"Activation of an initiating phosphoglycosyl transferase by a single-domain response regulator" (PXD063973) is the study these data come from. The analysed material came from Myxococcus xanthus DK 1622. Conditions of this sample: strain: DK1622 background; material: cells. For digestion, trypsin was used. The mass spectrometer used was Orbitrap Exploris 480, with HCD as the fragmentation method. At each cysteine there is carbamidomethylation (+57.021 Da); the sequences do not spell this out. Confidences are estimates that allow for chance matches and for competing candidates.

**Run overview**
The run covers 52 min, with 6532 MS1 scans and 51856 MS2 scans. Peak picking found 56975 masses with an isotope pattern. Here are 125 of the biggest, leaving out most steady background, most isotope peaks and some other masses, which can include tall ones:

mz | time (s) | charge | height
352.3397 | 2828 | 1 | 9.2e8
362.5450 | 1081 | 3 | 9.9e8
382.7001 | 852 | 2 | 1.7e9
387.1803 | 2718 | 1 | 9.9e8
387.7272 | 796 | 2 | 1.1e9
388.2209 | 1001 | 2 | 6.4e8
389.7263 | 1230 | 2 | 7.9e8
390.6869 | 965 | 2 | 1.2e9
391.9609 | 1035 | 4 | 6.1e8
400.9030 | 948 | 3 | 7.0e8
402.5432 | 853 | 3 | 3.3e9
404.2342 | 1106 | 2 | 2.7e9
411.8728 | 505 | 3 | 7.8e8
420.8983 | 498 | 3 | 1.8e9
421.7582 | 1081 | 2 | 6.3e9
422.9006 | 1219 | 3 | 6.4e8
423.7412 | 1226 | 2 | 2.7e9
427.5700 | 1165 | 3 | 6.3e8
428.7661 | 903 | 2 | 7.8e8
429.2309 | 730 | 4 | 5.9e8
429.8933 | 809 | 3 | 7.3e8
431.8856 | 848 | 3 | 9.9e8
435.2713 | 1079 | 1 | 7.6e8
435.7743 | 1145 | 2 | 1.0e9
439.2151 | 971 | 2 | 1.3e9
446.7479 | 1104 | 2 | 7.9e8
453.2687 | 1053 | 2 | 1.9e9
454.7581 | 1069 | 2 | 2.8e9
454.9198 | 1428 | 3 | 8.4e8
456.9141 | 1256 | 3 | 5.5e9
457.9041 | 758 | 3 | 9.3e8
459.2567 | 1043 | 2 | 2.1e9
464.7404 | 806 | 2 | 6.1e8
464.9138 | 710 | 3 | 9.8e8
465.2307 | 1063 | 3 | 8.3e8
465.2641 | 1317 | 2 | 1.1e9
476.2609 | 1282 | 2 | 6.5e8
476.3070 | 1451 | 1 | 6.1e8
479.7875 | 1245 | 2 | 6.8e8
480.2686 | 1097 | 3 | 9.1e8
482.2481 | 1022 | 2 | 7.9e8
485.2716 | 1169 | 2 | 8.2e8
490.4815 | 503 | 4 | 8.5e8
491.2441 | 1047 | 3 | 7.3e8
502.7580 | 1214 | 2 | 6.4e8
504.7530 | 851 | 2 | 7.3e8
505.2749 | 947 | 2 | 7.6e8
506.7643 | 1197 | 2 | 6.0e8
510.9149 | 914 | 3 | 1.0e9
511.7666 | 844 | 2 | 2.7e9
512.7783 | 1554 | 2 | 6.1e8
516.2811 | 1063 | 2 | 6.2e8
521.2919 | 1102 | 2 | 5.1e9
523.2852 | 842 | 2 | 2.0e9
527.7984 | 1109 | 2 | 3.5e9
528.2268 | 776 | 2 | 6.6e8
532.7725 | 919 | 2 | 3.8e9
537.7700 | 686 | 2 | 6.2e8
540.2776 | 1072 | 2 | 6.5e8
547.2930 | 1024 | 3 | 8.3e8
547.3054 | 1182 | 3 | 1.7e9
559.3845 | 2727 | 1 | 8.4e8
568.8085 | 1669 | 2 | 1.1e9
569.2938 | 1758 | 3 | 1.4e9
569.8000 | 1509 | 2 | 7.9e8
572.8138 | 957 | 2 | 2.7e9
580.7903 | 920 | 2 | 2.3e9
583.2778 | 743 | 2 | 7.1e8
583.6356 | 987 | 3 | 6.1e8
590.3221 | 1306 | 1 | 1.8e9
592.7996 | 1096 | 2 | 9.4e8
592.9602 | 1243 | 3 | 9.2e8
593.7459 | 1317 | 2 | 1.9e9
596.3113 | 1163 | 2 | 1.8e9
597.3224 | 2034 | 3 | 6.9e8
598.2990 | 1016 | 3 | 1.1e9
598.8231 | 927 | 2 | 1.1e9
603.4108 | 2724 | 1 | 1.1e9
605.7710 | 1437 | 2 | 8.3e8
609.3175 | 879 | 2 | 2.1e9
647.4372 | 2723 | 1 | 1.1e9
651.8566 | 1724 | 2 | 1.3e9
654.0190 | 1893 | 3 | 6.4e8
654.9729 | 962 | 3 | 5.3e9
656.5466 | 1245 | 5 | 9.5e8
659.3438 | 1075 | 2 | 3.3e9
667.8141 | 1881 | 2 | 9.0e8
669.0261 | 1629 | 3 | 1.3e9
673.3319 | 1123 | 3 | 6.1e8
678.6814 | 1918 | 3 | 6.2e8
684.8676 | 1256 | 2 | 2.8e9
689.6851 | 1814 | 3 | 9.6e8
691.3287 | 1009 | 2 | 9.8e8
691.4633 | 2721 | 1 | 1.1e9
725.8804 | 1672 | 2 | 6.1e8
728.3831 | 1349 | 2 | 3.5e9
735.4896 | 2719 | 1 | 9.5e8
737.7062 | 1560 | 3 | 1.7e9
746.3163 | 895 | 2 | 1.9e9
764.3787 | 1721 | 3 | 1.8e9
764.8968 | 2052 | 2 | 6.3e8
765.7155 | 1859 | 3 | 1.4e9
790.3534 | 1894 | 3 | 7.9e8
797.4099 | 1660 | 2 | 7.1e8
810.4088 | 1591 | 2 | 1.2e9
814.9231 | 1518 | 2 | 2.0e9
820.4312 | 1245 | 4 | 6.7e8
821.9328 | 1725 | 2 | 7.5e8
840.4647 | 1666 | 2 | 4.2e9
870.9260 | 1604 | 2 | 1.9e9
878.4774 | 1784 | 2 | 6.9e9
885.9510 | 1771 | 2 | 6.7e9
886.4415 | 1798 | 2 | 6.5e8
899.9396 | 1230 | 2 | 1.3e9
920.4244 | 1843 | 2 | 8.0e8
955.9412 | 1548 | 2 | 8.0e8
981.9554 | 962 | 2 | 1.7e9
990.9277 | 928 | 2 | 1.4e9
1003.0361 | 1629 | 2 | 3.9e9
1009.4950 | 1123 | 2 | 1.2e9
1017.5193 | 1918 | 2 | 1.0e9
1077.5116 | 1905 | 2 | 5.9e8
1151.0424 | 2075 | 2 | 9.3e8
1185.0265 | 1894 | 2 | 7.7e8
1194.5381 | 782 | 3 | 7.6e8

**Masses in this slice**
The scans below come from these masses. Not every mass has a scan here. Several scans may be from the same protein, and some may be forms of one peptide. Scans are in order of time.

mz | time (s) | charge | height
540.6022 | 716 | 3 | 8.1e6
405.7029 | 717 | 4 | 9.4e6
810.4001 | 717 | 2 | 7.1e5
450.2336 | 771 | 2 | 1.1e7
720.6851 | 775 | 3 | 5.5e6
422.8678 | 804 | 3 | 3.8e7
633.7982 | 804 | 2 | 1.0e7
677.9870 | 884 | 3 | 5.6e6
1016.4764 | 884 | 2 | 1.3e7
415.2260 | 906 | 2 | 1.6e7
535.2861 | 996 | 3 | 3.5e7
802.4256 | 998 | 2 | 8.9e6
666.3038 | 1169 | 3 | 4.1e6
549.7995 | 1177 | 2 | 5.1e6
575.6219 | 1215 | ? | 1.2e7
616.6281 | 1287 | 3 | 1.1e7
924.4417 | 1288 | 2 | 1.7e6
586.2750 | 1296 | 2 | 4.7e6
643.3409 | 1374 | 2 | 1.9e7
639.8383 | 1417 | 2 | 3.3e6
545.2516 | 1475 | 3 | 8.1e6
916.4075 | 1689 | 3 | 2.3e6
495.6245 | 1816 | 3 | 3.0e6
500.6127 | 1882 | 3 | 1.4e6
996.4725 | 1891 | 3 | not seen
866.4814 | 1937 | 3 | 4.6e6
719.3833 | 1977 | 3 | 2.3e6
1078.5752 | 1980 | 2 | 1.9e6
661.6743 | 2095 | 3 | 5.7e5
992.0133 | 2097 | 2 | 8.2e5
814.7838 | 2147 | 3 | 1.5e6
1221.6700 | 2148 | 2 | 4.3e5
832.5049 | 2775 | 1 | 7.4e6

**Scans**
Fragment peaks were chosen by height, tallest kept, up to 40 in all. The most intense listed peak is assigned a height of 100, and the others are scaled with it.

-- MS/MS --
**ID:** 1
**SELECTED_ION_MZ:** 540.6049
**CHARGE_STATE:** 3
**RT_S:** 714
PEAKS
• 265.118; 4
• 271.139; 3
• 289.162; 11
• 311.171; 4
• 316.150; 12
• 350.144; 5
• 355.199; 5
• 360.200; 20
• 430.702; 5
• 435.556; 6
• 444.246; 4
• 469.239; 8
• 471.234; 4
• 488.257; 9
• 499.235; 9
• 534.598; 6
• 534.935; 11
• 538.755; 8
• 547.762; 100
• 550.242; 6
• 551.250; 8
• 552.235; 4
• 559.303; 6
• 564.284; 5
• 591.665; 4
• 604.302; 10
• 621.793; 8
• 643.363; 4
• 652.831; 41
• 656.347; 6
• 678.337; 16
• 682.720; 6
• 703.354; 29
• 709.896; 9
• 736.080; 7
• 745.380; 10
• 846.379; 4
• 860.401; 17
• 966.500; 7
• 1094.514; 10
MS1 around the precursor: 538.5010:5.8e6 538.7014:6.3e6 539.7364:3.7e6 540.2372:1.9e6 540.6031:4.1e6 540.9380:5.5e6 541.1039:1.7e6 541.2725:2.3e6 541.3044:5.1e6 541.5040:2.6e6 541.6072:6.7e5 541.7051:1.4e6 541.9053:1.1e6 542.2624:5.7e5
Best hit: DVTPIPHN[Deamidated]GCRQPK
Estimated confidence: 98%
Source protein: Small ribosomal subunit protein uS11 (rpsK, Q1D750)
Matched peaks:
745.380	y6
860.401	y7
430.702	y7^2
499.235	y8^2
1094.514	y9
547.762	y9^2
604.302	y10^2
652.831	y11^2
435.556	y11^3
703.354	y12^2
469.239	y12^3
316.150	b3
355.199	y3-17
534.598	parent-18^3
350.144	int. PHN[Deamidated]
534.935	parent-18^3 M+1

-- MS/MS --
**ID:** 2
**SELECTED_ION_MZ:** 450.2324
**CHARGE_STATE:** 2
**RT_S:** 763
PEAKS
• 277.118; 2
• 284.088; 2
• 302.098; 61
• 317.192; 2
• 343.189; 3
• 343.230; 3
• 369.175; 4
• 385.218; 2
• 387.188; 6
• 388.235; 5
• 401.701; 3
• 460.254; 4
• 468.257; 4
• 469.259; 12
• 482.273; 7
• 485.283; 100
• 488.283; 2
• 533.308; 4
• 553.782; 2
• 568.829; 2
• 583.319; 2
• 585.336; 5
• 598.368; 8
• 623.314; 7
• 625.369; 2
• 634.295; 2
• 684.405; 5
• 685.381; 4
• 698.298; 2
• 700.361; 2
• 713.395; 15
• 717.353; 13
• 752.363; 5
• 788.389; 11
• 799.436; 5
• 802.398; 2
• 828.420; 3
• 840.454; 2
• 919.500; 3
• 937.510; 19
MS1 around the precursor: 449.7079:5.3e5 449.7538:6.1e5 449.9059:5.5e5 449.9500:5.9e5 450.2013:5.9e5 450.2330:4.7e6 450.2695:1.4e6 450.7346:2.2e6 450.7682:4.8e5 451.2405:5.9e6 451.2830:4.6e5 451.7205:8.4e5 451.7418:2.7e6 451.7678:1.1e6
Best hit: ADDLPAAAR
Estimated confidence: 99%
Source protein: Oxidoreductase, short chain dehydrogenase/reductase family (MXAN_1171, Q1DD42)
Matched peaks:
317.192	y3
388.235	y4
485.283	y5
598.368	y6
713.395	y7
828.420	y8
302.098	b3
468.257	y5-17
284.088	b3-18

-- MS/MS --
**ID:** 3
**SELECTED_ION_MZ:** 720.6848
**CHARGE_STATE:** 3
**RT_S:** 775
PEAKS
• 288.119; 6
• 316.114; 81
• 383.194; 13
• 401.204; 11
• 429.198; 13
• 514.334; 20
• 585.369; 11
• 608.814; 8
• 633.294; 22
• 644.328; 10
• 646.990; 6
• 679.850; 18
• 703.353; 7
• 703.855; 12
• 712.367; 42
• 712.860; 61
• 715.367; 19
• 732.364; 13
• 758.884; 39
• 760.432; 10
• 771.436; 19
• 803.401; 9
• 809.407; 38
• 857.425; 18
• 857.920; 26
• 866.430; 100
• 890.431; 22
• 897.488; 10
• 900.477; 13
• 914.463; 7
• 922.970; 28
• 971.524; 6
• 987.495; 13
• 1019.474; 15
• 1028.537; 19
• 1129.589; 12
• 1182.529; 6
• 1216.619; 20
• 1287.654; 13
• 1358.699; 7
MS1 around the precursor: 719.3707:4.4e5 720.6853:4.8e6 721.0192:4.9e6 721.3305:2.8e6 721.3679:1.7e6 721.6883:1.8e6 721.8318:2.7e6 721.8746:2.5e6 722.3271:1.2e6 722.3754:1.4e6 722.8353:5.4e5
Best hit: ADEINTSAAASTGAEGEAPAAKK
Estimated confidence: 99%
Source protein: Small ribosomal subunit protein uS11 (rpsK, Q1D750)
Matched peaks:
514.334	y5
585.369	y6
771.436	y8
900.477	y9
971.524	y10
1028.537	y11
1129.589	y12
1216.619	y13
608.814	y13^2
1287.654	y14
644.328	y14^2
1358.699	y15
679.850	y15^2
715.367	y16^2
758.884	y17^2
809.407	y18^2
866.430	y19^2
922.970	y20^2
987.495	y21^2
316.114	b3
429.198	b4
857.425	y19-18^2
857.920	y19-17^2
914.463	y20-17^2
288.119	a3
401.204	a4

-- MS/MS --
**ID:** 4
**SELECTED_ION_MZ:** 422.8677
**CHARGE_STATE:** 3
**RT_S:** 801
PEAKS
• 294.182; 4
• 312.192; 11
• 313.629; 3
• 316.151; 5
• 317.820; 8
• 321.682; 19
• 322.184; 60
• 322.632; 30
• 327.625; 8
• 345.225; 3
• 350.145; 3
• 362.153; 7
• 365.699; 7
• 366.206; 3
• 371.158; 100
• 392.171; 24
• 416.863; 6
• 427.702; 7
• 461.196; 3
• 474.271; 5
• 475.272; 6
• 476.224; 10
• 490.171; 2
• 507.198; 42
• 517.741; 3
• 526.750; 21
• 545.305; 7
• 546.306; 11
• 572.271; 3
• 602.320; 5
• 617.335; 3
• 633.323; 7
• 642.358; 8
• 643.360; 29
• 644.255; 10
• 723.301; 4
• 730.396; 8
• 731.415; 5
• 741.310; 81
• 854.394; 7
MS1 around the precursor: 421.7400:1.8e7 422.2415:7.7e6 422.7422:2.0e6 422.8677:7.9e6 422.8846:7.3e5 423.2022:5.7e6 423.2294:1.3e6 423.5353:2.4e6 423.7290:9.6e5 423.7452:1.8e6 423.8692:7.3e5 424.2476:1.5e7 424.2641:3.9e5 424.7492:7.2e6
Compared with scan 1, the neutral mass is about 353.21 Da lighter. Shared peaks include scan 1's b3. Moved by the same mass, divided by the ion's charge: that scan's y6 to 392.171 (y3 here), y7 to 507.198 (y4 here), y8^2 to 322.632 (y5^2 here), y9 to 741.310 (y6 here), y9^2 to 371.158 (y6^2 here).
Best hit: DVTPIPHN[Deamidated]GCR
Estimated confidence: 99%
Source protein: Small ribosomal subunit protein uS11 (rpsK, Q1D750)
Matched peaks:
392.171	y3
507.198	y4
644.255	y5
322.632	y5^2
741.310	y6
371.158	y6^2
854.394	y7
427.702	y7^2
476.224	y8^2
317.820	y8^3
526.750	y9^2
316.151	b3
490.171	y4-17
517.741	y9-18^2
416.863	parent-18^3
294.182	int. TPI-18
312.192	int. TPI
350.145	int. PHN[Deamidated]

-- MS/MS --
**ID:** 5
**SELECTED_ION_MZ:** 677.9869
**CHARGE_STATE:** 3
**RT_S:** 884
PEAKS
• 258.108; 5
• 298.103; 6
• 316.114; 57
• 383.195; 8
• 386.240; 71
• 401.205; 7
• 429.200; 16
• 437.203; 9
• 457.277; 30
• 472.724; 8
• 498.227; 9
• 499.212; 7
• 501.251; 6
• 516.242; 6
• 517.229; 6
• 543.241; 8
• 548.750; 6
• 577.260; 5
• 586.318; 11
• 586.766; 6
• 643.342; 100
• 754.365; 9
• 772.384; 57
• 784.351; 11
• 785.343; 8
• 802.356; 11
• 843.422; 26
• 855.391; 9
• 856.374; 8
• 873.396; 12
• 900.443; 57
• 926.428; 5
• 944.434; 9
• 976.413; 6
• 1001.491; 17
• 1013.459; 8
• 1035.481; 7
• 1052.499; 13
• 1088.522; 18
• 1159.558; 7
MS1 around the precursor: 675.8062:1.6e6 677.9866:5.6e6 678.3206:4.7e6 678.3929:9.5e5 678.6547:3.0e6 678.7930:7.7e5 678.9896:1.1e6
Compared with scan 3, this peptide measures about 128.09 Da lighter. The peaks in common include scan 3's b3 and b4. Moved by the same mass: scan 3's y5 to 386.240 (y4 here), y6 to 457.277 (y5 here), y8 to 643.342 (y7 here), y9 to 772.384 (y8 here), y10 to 843.422 (y9 here).
Best hit: ADEINTSAAASTGAEGEAPAAK
Estimated confidence: 99%
Source protein: Small ribosomal subunit protein uS11 (rpsK, Q1D750)
Matched peaks:
386.240	y4
457.277	y5
586.318	y6
643.342	y7
772.384	y8
843.422	y9
900.443	y10
1001.491	y11
501.251	y11^2
1088.522	y12
1159.558	y13
316.114	b3
429.200	b4
543.241	b5
802.356	b8
873.396	b9
944.434	b10
298.103	b3-18
784.351	b8-18
855.391	b9-18
856.374	b9-17
926.428	b10-18
1013.459	b11-18
401.205	a4
258.108	int. GAE

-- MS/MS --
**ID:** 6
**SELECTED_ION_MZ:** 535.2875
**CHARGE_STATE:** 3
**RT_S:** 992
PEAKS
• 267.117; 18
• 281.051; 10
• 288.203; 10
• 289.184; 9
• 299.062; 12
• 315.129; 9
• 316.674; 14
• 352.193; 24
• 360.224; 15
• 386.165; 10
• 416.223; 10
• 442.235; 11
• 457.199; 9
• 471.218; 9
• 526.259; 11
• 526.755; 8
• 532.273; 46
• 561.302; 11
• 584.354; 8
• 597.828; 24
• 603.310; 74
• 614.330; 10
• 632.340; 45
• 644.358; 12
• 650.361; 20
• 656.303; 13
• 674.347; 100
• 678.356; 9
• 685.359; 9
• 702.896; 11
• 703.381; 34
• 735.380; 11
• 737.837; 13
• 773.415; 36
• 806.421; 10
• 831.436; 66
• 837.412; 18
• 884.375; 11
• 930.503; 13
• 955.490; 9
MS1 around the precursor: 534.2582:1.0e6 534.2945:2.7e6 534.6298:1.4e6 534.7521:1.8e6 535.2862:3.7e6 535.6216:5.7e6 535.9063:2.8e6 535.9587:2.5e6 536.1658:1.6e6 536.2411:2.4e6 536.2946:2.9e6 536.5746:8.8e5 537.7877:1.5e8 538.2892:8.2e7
Best hit: KSTPFAAQVAAGDAAAK
Estimated confidence: 99%
Source protein: Small ribosomal subunit protein uS11 (rpsK, Q1D750)
Matched peaks:
289.184	y3
360.224	y4
532.273	y6
603.310	y7
674.347	y8
773.415	y9
561.302	b5
632.340	b6
316.674	b6^2
703.381	b7
352.193	b7^2
831.436	b8
416.223	b8^2
930.503	b9
442.235	y10-18^2
955.490	y11-17
614.330	b6-18
315.129	int. AAGD

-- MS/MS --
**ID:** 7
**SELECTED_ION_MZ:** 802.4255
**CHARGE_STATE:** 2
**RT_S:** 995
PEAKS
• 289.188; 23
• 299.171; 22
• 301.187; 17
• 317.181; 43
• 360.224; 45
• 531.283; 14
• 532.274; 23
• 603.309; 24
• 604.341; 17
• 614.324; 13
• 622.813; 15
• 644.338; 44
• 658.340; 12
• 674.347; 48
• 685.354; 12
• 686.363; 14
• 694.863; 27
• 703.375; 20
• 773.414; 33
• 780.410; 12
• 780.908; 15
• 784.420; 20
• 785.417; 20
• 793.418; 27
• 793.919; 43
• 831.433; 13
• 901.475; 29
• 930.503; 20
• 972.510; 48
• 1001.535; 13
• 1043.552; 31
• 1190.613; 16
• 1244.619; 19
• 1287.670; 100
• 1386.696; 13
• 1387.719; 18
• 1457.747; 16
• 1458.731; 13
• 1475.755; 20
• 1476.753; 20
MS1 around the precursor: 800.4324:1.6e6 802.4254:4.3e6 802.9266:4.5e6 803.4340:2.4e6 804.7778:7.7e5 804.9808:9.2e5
Same neutral mass as scan 6, in a different charge state and at about the same time. Shared peaks include scan 6's b8, b9, y3, y4, y6, y7, y8 and y9.
Best hit: KSTPFAAQVAAGDAAAK
Estimated confidence: 99%
Source protein: Small ribosomal subunit protein uS11 (rpsK, Q1D750)
Matched peaks:
289.188	y3
360.224	y4
532.274	y6
603.309	y7
674.347	y8
773.414	y9
901.475	y10
972.510	y11
1043.552	y12
1190.613	y13
1287.670	y14
644.338	y14^2
694.863	y15^2
1475.755	y16
317.181	b3
703.375	b7
831.433	b8
930.503	b9
1001.535	b10
1244.619	b13
622.813	b13^2
658.340	b14^2
1386.696	b15
1457.747	b16
1458.731	y16-17
299.171	b3-18
614.324	b6-18
793.418	parent-18^2
793.919	parent-17^2
1476.753	y16 M+1

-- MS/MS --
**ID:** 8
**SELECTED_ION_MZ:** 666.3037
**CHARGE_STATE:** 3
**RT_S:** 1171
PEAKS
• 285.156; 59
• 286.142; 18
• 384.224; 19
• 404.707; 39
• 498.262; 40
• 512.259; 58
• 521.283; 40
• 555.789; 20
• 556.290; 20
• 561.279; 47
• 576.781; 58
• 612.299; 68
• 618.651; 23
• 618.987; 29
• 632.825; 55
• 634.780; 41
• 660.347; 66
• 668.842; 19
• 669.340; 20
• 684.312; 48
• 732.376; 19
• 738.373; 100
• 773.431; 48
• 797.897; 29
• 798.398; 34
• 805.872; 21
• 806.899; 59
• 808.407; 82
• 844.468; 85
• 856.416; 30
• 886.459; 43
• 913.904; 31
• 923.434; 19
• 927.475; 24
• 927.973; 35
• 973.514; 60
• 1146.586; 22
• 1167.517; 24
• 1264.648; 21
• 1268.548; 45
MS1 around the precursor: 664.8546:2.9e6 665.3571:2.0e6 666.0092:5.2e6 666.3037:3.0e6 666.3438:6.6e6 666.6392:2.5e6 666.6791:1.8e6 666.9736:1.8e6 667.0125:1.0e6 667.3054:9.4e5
Best hit: AVDTGWVTDEDPAQHAER
Estimated confidence: 99%
Source protein: Oxidoreductase, short chain dehydrogenase/reductase family (MXAN_1171, Q1DD42)
Matched peaks:
512.259	y4
808.407	y7
404.707	y7^2
923.434	y8
1167.517	y10
1268.548	y11
634.780	y11^2
684.312	y12^2
805.872	y14^2
913.904	y16^2
286.142	b3

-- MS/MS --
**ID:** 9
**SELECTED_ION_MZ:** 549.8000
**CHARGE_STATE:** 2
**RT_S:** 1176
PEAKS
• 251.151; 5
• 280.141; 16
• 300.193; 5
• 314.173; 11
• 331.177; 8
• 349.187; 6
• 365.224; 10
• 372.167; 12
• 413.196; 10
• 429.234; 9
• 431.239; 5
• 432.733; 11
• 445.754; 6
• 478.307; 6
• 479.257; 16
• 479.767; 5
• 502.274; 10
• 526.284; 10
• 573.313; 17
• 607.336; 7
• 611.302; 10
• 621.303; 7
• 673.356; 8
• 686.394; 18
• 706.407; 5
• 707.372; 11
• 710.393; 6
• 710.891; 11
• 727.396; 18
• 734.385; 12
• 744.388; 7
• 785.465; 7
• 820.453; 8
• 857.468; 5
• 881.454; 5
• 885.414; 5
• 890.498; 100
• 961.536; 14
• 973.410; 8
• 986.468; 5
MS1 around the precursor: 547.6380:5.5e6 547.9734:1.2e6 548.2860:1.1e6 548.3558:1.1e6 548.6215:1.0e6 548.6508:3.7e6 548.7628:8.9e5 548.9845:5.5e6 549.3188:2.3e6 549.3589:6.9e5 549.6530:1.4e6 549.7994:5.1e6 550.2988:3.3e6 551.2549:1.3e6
Best hit: HAPSVELFAK
Estimated confidence: 99%
Source protein: Oxidoreductase, short chain dehydrogenase/reductase family (MXAN_1171, Q1DD42)
Matched peaks:
365.224	y3
478.307	y4
607.336	y5
706.407	y6
890.498	y8
445.754	y8^2
961.536	y9
621.303	b6
734.385	b7
881.454	b8
429.234	int. SVEL
673.356	int. PSVELF

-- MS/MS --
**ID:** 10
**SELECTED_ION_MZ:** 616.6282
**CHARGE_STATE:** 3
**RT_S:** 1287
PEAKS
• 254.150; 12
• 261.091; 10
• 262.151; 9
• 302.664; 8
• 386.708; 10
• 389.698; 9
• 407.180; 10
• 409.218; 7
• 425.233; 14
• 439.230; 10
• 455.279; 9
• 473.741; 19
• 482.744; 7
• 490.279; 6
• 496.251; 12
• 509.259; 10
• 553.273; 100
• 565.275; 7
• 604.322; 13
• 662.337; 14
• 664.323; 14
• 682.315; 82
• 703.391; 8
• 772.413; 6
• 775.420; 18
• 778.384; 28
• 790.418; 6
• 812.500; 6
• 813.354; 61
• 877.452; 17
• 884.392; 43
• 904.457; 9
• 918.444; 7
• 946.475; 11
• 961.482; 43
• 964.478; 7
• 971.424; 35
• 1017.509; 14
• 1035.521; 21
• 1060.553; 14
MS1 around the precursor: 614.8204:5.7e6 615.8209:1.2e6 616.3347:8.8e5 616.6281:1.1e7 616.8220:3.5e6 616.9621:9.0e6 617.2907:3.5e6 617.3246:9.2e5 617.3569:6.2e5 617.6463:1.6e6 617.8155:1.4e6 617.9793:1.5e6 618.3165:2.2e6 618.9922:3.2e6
Best hit: SSPGHVVNVSAMEGSFSR
Estimated confidence: 99%
Source protein: Oxidoreductase, short chain dehydrogenase/reductase family (MXAN_1171, Q1DD42)
Matched peaks:
262.151	y2
409.218	y3
496.251	y4
553.273	y5
682.315	y6
813.354	y7
407.180	y7^2
884.392	y8
971.424	y9
565.275	b6
778.384	b8
389.698	b8^2
877.452	b9
439.230	b9^2
964.478	b10
482.744	b10^2
1035.521	b11
946.475	b10-18
473.741	b10-18^2
1017.509	b11-18
509.259	b11-18^2
261.091	int. ME
490.279	int. PGHVV
604.322	int. PGHVVN

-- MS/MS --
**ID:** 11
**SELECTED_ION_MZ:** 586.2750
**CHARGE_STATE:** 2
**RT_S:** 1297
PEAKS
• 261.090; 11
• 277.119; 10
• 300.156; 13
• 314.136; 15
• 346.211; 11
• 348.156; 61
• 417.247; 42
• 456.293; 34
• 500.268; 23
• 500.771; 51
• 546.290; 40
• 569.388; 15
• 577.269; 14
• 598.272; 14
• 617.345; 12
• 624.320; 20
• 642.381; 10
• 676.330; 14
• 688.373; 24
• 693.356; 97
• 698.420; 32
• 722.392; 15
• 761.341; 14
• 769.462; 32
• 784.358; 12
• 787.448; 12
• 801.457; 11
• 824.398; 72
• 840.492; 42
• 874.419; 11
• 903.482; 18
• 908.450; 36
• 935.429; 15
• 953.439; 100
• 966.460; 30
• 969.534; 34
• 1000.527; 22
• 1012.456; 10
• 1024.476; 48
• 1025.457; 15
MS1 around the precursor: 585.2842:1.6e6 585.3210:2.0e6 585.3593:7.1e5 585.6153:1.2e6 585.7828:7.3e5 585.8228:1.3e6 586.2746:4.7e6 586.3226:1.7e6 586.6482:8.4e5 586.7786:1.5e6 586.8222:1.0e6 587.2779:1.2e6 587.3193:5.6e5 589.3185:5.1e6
Best hit: not identified

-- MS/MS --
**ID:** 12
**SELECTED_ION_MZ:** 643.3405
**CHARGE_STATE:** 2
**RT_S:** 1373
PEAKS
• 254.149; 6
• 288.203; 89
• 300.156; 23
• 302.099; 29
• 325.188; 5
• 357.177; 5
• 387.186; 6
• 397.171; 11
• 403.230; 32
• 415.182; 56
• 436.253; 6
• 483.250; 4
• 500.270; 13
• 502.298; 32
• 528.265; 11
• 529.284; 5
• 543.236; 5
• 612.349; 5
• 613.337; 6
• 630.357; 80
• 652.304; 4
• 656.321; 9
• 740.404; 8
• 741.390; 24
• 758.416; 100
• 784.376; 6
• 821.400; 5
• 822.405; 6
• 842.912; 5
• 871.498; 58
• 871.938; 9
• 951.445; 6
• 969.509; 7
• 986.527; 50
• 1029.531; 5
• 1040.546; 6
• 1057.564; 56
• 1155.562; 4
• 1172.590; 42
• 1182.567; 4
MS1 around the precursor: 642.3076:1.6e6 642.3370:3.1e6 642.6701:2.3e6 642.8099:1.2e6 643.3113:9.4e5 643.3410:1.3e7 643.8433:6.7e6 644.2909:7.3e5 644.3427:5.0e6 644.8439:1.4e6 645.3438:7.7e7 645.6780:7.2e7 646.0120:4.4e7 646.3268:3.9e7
Best hit: LDADLQQVDLR
Estimated confidence: 99%
Source protein: Oxidoreductase, short chain dehydrogenase/reductase family (MXAN_1171, Q1DD42)
Matched peaks:
288.203	y2
403.230	y3
502.298	y4
630.357	y5
758.416	y6
871.498	y7
436.253	y7^2
986.527	y8
1057.564	y9
529.284	y9^2
1172.590	y10
300.156	b3
415.182	b4
528.265	b5
656.321	b6
612.349	y5-18
613.337	y5-17
740.404	y6-18
741.390	y6-17
969.509	y8-17
1040.546	y9-17
1155.562	y10-17
397.171	b4-18
387.186	a4
500.270	a5
302.099	int. DAD
357.177	int. DLQ

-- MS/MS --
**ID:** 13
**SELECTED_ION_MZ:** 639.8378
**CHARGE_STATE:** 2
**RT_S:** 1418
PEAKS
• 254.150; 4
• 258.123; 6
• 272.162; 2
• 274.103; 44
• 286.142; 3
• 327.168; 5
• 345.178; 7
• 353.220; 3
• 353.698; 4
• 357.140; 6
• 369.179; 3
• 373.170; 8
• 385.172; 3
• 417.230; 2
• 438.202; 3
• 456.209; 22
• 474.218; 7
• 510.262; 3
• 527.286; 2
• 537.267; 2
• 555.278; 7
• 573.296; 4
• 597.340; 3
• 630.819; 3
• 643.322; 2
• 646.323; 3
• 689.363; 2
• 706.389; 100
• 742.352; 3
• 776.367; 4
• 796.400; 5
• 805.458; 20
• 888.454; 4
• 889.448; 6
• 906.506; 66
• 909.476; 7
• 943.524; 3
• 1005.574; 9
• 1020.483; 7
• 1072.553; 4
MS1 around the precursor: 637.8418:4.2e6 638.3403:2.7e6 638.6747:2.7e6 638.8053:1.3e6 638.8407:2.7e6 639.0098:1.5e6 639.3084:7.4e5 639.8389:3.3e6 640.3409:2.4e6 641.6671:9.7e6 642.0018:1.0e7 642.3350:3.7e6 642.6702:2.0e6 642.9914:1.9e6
Best hit: SDAVTVPSAYLR
Estimated confidence: 90%
Source protein: Glycosyl transferase, group 1 family protein (MXAN_6195, Q1CZ47)
Matched peaks:
706.389	y6
353.698	y6^2
805.458	y7
906.506	y8
1005.574	y9
274.103	b3
373.170	b4
474.218	b5
689.363	y6-17
456.209	b5-18
555.278	b6-18
345.178	a4
254.150	int. AVT-18
272.162	int. AVT
286.142	int. DAV

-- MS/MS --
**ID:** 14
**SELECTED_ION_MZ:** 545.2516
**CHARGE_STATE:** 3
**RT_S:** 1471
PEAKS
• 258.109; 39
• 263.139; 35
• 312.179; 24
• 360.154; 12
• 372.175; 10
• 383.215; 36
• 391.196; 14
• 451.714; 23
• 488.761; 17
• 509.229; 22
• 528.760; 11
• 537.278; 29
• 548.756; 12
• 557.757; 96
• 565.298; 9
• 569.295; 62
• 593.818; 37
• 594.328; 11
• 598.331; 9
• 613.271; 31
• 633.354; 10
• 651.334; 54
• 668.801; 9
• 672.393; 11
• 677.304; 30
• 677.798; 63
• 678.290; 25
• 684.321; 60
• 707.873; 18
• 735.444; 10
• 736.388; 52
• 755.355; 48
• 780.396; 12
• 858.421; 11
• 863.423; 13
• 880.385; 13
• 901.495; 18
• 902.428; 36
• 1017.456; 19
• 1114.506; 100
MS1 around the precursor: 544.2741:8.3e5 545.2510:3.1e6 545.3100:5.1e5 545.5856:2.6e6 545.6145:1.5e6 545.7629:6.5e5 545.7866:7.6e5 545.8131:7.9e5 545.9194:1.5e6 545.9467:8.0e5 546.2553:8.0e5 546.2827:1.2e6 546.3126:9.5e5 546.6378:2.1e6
Best hit: YVQEPDFADWAHR
Estimated confidence: 99%
Source protein: Oxidoreductase, short chain dehydrogenase/reductase family (MXAN_1171, Q1DD42)
Matched peaks:
312.179	y2
383.215	y3
569.295	y4
684.321	y5
755.355	y6
902.428	y7
451.714	y7^2
1017.456	y8
509.229	y8^2
1114.506	y9
557.757	y9^2
263.139	b2
391.196	b3
548.756	y9-18^2
613.271	y10-18^2
677.304	y11-18^2
677.798	y11-17^2
258.109	int. QE
360.154	int. PDF

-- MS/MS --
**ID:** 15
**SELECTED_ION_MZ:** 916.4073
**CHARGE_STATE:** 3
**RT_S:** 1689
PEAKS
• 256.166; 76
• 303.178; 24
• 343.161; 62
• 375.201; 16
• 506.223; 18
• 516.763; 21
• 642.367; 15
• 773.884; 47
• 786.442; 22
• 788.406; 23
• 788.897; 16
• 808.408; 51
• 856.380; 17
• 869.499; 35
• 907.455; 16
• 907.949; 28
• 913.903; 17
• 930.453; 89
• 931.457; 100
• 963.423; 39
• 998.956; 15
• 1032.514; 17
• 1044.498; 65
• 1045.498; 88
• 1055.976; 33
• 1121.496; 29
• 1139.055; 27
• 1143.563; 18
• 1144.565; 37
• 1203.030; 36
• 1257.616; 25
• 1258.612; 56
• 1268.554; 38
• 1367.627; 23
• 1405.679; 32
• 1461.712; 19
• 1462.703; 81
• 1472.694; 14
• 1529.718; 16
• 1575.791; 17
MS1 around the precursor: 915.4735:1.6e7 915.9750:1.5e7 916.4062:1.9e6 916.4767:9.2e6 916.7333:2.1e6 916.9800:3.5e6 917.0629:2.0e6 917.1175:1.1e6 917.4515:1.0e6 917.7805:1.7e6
Relative to scan 8, this peptide measures about 750.31 Da heavier. Shared peaks include scan 8's y7, y11 and y16^2.
Best hit: DNIYMNAVDTGWVTDEDPAQHAER
Estimated confidence: 90%
Source protein: Oxidoreductase, short chain dehydrogenase/reductase family (MXAN_1171, Q1DD42)
Matched peaks:
375.201	y3
808.408	y7
1268.554	y11
1367.627	y12
856.380	y15^2
913.903	y16^2
998.956	y18^2
1055.976	y19^2
1121.496	y20^2
1203.030	y21^2
343.161	b3
506.223	b4
Apparently also in the isolation window: GVVLGFNVNPESGAEAAAK, charge 2, m/z 915.48; its peaks: b3 256.166, y10 930.453, y11 1044.498, y12 1143.563, y13 1257.616

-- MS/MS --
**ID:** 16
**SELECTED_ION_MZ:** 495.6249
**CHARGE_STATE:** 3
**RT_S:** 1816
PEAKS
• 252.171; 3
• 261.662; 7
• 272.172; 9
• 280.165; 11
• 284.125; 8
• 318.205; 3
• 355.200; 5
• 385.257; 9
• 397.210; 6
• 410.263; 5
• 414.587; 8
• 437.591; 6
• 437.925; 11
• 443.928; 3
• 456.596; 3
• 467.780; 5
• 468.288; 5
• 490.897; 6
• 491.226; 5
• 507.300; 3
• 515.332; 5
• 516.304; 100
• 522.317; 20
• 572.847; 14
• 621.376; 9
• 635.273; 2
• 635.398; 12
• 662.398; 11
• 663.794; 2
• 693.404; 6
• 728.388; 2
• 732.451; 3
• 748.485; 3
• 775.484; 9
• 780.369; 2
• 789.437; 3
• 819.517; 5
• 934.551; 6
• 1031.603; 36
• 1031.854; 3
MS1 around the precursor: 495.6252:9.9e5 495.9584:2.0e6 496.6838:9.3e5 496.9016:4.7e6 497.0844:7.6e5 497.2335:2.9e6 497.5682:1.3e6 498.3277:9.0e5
Best hit: VGSPLPDALIHLPR
Estimated confidence: 99%
Source protein: Oxidoreductase, NAD-binding (MXAN_0753, Q1DEA4)
Matched peaks:
272.172	y2
385.257	y3
522.317	y4
261.662	y4^2
635.398	y5
318.205	y5^2
748.485	y6
819.517	y7
410.263	y7^2
934.551	y8
467.780	y8^2
1031.603	y9
516.304	y9^2
572.847	y10^2
621.376	y11^2
414.587	y11^3
693.404	y13^2
507.300	y9-18^2
284.125	int. PDA
355.200	int. GSPL
397.210	int. LPDA

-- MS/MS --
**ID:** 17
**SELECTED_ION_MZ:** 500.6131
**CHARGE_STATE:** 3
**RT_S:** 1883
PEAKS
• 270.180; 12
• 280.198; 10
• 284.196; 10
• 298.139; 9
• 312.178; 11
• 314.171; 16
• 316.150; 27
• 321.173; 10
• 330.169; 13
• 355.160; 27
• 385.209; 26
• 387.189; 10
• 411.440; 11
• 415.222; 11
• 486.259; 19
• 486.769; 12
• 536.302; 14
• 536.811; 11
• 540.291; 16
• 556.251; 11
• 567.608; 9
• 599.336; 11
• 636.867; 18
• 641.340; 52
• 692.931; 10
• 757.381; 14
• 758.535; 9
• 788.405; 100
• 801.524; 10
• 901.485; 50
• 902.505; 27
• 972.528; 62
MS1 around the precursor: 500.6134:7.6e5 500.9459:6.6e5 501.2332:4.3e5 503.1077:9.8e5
Best hit: ITDVVAIFTEVHR
Estimated confidence: 99%
Source protein: Glycosyl transferase, group 1 family protein (MXAN_6195, Q1CZ47)
Matched peaks:
312.178	y2
540.291	y4
641.340	y5
321.173	y5^2
788.405	y6
901.485	y7
972.528	y8
486.769	y8^2
536.302	y9^2
330.169	b3
599.336	b6
270.180	int. VVA
284.196	int. VAI
298.139	int. TDV-18
314.171	int. DVV
316.150	int. TDV
385.209	int. DVVA
415.222	int. TDVV

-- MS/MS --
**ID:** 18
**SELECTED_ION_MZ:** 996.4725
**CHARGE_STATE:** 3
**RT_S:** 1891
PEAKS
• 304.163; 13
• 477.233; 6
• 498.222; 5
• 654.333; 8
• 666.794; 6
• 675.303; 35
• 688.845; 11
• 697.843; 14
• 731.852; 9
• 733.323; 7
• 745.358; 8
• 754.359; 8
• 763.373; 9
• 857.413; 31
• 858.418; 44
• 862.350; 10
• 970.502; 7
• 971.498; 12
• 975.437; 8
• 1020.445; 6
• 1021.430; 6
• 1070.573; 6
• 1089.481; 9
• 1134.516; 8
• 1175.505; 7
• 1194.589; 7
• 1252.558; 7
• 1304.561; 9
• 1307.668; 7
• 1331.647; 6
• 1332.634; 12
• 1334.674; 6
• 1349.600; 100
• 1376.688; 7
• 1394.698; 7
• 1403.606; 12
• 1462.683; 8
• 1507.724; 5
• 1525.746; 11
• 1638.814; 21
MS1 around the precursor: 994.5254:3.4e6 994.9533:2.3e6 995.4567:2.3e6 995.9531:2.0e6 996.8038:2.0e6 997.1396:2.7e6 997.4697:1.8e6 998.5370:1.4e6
Best hit: SSDPALGIHSSAALSMLPYNLEQEGDER
Estimated confidence: 90%
Source protein: Oxidoreductase, short chain dehydrogenase/reductase family (MXAN_1171, Q1DD42)
Matched peaks:
304.163	y2
733.323	y6
862.350	y7
975.437	y8
1089.481	y9
1252.558	y10
1349.600	y11
675.303	y11^2
1462.683	y12
731.852	y12^2
1194.589	b13
1307.668	b14
654.333	b14^2
1394.698	b15
697.843	b15^2
1525.746	b16
763.373	b16^2
1638.814	b17
666.794	y11-17^2
1376.688	b15-18
688.845	b15-18^2
1507.724	b16-18
754.359	b16-18^2
745.358	int. PYNLEQ

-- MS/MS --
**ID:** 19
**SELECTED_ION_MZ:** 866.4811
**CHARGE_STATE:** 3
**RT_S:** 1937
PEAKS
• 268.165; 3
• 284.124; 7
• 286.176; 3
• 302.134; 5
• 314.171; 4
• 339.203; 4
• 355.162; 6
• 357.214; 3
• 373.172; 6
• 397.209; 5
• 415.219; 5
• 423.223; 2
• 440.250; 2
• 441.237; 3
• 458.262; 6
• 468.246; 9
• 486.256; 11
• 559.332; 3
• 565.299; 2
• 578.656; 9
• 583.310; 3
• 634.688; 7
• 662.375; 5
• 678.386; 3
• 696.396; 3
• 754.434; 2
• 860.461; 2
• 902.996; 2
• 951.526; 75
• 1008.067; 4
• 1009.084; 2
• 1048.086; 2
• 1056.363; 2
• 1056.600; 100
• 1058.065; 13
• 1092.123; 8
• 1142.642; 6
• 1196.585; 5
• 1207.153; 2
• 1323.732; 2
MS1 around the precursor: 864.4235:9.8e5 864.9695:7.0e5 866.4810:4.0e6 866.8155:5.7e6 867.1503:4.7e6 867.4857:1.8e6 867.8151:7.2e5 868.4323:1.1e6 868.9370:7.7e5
Best hit: LAETAPIPAPEALPAAPLSLDEVRR
Estimated confidence: 90%
Source protein: Oxidoreductase, short chain dehydrogenase/reductase family (MXAN_1171, Q1DD42)
Matched peaks:
559.332	y4
1323.732	y12
662.375	y12^2
754.434	y14^2
902.996	y17^2
951.526	y18^2
1008.067	y19^2
1056.600	y20^2
1092.123	y21^2
1142.642	y22^2
1207.153	y23^2
314.171	b3
415.219	b4
486.256	b5
583.310	b6
696.396	b7
1048.086	y20-17^2
397.209	b4-18
468.246	b5-18
565.299	b6-18
678.386	b7-18
286.176	a3
458.262	a5
284.124	int. AET-18
302.134	int. AET
373.172	int. AETA

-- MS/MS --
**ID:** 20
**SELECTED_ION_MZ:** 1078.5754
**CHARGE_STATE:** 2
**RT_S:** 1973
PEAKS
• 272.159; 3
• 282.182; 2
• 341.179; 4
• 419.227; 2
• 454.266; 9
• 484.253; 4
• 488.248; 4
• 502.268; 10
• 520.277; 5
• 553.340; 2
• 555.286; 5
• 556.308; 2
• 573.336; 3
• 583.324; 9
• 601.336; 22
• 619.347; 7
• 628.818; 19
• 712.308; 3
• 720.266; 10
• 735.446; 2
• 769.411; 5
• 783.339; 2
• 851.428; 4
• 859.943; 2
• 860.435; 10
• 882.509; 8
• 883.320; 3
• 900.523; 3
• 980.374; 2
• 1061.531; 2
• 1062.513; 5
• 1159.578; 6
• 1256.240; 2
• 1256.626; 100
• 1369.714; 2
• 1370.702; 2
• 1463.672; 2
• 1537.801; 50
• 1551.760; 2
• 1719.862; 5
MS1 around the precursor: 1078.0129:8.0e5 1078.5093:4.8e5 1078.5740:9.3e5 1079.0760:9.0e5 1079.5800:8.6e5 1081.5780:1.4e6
Best hit: SAIFTVPALPPPPPSEPGPER
Estimated confidence: 90%
Source protein: Oxidoreductase, short chain dehydrogenase/reductase family (MXAN_1171, Q1DD42)
Matched peaks:
555.286	y5
1062.513	y10
1159.578	y11
1256.626	y12
628.818	y12^2
1369.714	y13
1537.801	y15
769.411	y15^2
272.159	b3
419.227	b4
520.277	b5
619.347	b6
900.523	b9
502.268	b5-18
601.336	b6-18
882.509	b9-18
282.182	int. PAL
573.336	int. PALPPP

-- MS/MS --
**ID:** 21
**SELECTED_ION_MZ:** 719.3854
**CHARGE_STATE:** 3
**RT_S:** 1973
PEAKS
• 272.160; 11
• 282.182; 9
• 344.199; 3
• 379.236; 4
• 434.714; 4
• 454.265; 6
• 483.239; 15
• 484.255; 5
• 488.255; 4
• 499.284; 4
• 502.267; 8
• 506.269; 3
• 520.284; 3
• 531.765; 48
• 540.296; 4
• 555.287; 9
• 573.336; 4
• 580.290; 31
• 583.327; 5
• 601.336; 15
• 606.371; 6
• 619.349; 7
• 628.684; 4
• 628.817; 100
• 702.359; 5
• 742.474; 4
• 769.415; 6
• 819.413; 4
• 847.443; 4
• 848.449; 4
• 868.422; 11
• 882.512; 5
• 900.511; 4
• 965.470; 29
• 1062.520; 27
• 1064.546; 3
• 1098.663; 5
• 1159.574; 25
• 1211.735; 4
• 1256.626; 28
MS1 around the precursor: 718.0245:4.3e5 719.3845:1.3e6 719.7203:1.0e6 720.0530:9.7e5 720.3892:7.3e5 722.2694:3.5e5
Same neutral mass as scan 20, in a different charge state and at about the same time. Shared peaks include scan 20's b6, b9, y5, y10, y11, y12, y12^2 and y15^2.
Best hit: SAIFTVPALPPPPPSEPGPER
Estimated confidence: 90%
Source protein: Oxidoreductase, short chain dehydrogenase/reductase family (MXAN_1171, Q1DD42)
Matched peaks:
555.287	y5
868.422	y8
434.714	y8^2
965.470	y9
483.239	y9^2
1062.520	y10
531.765	y10^2
1159.574	y11
580.290	y11^2
1256.626	y12
628.817	y12^2
769.415	y15^2
272.160	b3
520.284	b5
619.349	b6
900.511	b9
502.267	b5-18
601.336	b6-18
882.512	b9-18
282.182	int. PAL
379.236	int. PALP
573.336	int. PALPPP

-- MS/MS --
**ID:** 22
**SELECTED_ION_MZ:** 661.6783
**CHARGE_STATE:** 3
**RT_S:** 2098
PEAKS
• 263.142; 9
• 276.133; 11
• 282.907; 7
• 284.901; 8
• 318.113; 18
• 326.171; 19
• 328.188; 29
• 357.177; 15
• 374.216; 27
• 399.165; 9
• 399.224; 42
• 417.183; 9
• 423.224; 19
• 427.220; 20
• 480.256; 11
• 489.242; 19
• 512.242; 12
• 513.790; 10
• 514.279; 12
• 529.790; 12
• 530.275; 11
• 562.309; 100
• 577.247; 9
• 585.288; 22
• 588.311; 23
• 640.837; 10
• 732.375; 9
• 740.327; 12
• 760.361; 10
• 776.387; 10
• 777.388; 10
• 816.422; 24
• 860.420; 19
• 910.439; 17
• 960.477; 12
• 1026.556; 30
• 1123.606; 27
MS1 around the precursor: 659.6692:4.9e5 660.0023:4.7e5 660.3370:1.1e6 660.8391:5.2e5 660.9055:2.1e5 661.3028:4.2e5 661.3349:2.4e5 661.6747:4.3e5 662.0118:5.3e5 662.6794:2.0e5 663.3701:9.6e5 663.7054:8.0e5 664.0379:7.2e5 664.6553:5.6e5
Best hit: VQELDFQPPLDIVDGAAR
Estimated confidence: 90%
Source protein: Oxidoreductase, short chain dehydrogenase/reductase family (MXAN_1171, Q1DD42)
Matched peaks:
374.216	y4
489.242	y5
588.311	y6
816.422	y8
1026.556	y10
1123.606	y11
562.309	y11^2
357.177	b3
585.288	b5
860.420	b7
276.133	int. FQ
326.171	int. PLD
328.188	int. DIV
423.224	int. PPLD

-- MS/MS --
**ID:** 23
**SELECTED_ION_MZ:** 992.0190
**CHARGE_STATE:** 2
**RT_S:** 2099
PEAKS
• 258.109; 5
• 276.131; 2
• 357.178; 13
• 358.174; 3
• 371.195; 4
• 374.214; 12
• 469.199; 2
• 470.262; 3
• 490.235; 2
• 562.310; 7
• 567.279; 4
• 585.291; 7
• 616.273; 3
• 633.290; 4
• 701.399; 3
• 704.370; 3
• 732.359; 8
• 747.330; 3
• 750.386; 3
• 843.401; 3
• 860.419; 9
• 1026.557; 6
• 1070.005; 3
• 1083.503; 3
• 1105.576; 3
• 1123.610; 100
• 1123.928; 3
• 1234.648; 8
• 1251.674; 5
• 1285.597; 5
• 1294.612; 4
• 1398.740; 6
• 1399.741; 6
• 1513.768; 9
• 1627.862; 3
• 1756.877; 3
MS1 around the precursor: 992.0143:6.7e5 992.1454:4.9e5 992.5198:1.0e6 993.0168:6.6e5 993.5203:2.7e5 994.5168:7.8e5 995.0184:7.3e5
The same neutral mass as scan 22, in a different charge state and at about the same time. Recurring here: scan 22's b3, b5, b7, y4, y10, y11 and y11^2.
Best hit: VQELDFQPPLDIVDGAAR
Estimated confidence: 90%
Source protein: Oxidoreductase, short chain dehydrogenase/reductase family (MXAN_1171, Q1DD42)
Matched peaks:
374.214	y4
701.399	y7
1026.557	y10
1123.610	y11
562.310	y11^2
1251.674	y12
1398.740	y13
1513.768	y14
357.178	b3
470.262	b4
585.291	b5
732.359	b6
860.419	b7
1234.648	y12-17
567.279	b5-18
258.109	int. QE
371.195	int. QEL
1399.741	y13 M+1

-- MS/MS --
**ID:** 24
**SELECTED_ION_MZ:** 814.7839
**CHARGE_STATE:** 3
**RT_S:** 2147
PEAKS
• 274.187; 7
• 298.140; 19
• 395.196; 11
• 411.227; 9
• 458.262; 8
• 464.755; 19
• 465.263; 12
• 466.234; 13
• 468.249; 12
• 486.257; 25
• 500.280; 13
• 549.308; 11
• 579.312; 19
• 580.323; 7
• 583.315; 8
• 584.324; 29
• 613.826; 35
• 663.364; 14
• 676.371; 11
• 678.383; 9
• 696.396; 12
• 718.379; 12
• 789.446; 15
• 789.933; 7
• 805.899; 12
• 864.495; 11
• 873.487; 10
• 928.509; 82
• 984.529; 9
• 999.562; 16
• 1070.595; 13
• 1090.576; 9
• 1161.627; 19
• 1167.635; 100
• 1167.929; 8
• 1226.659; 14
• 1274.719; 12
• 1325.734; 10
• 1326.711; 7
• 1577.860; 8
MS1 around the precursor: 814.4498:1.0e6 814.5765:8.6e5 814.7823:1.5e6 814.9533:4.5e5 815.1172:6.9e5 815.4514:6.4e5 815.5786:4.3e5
Best hit: LAETAPIPAPEALPAAPLSLDEVR selected as M+1
Estimated confidence: 99%
Source protein: Oxidoreductase, short chain dehydrogenase/reductase family (MXAN_1171, Q1DD42)
Matched peaks:
274.187	y2
718.379	y6
928.509	y8
464.755	y8^2
999.562	y9
500.280	y9^2
1070.595	y10
1167.635	y11
584.324	y11^2
676.371	y13^2
1577.860	y15
789.446	y15^2
873.487	y17^2
486.257	b5
583.315	b6
696.396	b7
864.495	b9
1090.576	b11
1161.627	b12
1274.719	b13
468.249	b5-18
678.383	b7-18
458.262	a5
298.140	int. APE
395.196	int. PAPE
411.227	int. PEAL
466.234	int. PAPEA

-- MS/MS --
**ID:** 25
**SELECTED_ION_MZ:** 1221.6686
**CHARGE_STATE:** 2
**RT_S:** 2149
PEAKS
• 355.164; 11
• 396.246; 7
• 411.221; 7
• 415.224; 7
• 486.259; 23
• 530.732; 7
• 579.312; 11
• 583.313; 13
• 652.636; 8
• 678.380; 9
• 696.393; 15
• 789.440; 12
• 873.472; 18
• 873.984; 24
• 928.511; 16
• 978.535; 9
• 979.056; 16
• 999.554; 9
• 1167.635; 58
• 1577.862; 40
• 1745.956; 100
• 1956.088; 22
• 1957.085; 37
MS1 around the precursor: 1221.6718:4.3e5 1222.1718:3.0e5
Best hit: LAETAPIPAPEALPAAPLSLDEVR selected as M+1
Estimated confidence: 90%
Source protein: Oxidoreductase, short chain dehydrogenase/reductase family (MXAN_1171, Q1DD42)
Matched peaks:
928.511	y8
999.554	y9
1167.635	y11
1577.862	y15
789.440	y15^2
1745.956	y17
873.472	y17^2
1956.088	y19
978.535	y19^2
415.224	b4
486.259	b5
583.313	b6
696.393	b7
678.380	b7-18
1957.085	y19 M+1

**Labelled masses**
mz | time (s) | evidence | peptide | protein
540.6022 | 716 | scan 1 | DVTPIPHN[Deamidated]GCRQPK | rpsK
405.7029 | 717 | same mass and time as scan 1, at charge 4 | DVTPIPHN[Deamidated]GCRQPK | rpsK
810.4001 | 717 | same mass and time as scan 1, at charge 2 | DVTPIPHN[Deamidated]GCRQPK | rpsK
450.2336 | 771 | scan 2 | ADDLPAAAR | Oxidoreductase, short chain dehydrogenase/reductase family (Q1DD42)
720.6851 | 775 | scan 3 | ADEINTSAAASTGAEGEAPAAKK | rpsK
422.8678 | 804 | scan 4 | DVTPIPHN[Deamidated]GCR | rpsK
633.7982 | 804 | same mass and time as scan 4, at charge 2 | DVTPIPHN[Deamidated]GCR | rpsK
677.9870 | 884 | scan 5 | ADEINTSAAASTGAEGEAPAAK | rpsK
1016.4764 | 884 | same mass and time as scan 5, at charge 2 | ADEINTSAAASTGAEGEAPAAK | rpsK
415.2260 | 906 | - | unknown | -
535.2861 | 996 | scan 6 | KSTPFAAQVAAGDAAAK | rpsK
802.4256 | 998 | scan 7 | KSTPFAAQVAAGDAAAK | rpsK
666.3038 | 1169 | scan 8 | AVDTGWVTDEDPAQHAER | Oxidoreductase, short chain dehydrogenase/reductase family (Q1DD42)
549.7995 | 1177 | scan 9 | HAPSVELFAK | Oxidoreductase, short chain dehydrogenase/reductase family (Q1DD42)
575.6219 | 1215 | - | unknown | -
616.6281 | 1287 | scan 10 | SSPGHVVNVSAMEGSFSR | Oxidoreductase, short chain dehydrogenase/reductase family (Q1DD42)
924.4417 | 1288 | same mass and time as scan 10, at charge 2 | SSPGHVVNVSAMEGSFSR | Oxidoreductase, short chain dehydrogenase/reductase family (Q1DD42)
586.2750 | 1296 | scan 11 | unknown | -
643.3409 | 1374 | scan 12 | LDADLQQVDLR | Oxidoreductase, short chain dehydrogenase/reductase family (Q1DD42)
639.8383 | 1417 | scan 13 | SDAVTVPSAYLR | Glycosyl transferase, group 1 family protein (Q1CZ47)
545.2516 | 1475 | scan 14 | YVQEPDFADWAHR | Oxidoreductase, short chain dehydrogenase/reductase family (Q1DD42)
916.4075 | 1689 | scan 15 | DNIYMNAVDTGWVTDEDPAQHAER | Oxidoreductase, short chain dehydrogenase/reductase family (Q1DD42)
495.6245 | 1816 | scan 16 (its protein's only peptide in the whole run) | VGSPLPDALIHLPR | Oxidoreductase, NAD-binding (Q1DEA4) (rests on one peptide)
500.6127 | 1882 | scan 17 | ITDVVAIFTEVHR | Glycosyl transferase, group 1 family protein (Q1CZ47)
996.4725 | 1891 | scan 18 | SSDPALGIHSSAALSMLPYNLEQEGDER | Oxidoreductase, short chain dehydrogenase/reductase family (Q1DD42)
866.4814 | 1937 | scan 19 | LAETAPIPAPEALPAAPLSLDEVRR | Oxidoreductase, short chain dehydrogenase/reductase family (Q1DD42)
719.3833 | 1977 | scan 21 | SAIFTVPALPPPPPSEPGPER | Oxidoreductase, short chain dehydrogenase/reductase family (Q1DD42)
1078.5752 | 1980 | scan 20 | SAIFTVPALPPPPPSEPGPER | Oxidoreductase, short chain dehydrogenase/reductase family (Q1DD42)
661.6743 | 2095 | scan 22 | VQELDFQPPLDIVDGAAR | Oxidoreductase, short chain dehydrogenase/reductase family (Q1DD42)
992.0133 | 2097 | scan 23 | VQELDFQPPLDIVDGAAR | Oxidoreductase, short chain dehydrogenase/reductase family (Q1DD42)
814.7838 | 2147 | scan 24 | LAETAPIPAPEALPAAPLSLDEVR selected as M+1 | Oxidoreductase, short chain dehydrogenase/reductase family (Q1DD42)
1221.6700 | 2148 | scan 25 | LAETAPIPAPEALPAAPLSLDEVR selected as M+1 | Oxidoreductase, short chain dehydrogenase/reductase family (Q1DD42)
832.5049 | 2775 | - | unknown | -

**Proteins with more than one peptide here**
- Scans 1, 3, 4, 5, 6 and 7: 5 peptides of Small ribosomal subunit protein uS11 (rpsK, Q1D750). These scans cover residues 2-24, 74-90 and 129-142 of its 146 residues.
- Scans 2, 8, 9, 10, 12, 14, 15, 18, 19, 20, 21, 22, 23, 24 and 25: 12 peptides of Oxidoreductase, short chain dehydrogenase/reductase family (MXAN_1171, Q1DD42). These scans cover residues 3-27, 102-122, 208-220, 230-239, 277-285, 319-346, 354-364, 408-425, 456-479 and 481-498 of its 526 residues.
- Scans 13 and 17: 2 peptides of Glycosyl transferase, group 1 family protein (MXAN_6195, Q1CZ47). These scans cover residues 148-159 and 221-233 of its 387 residues.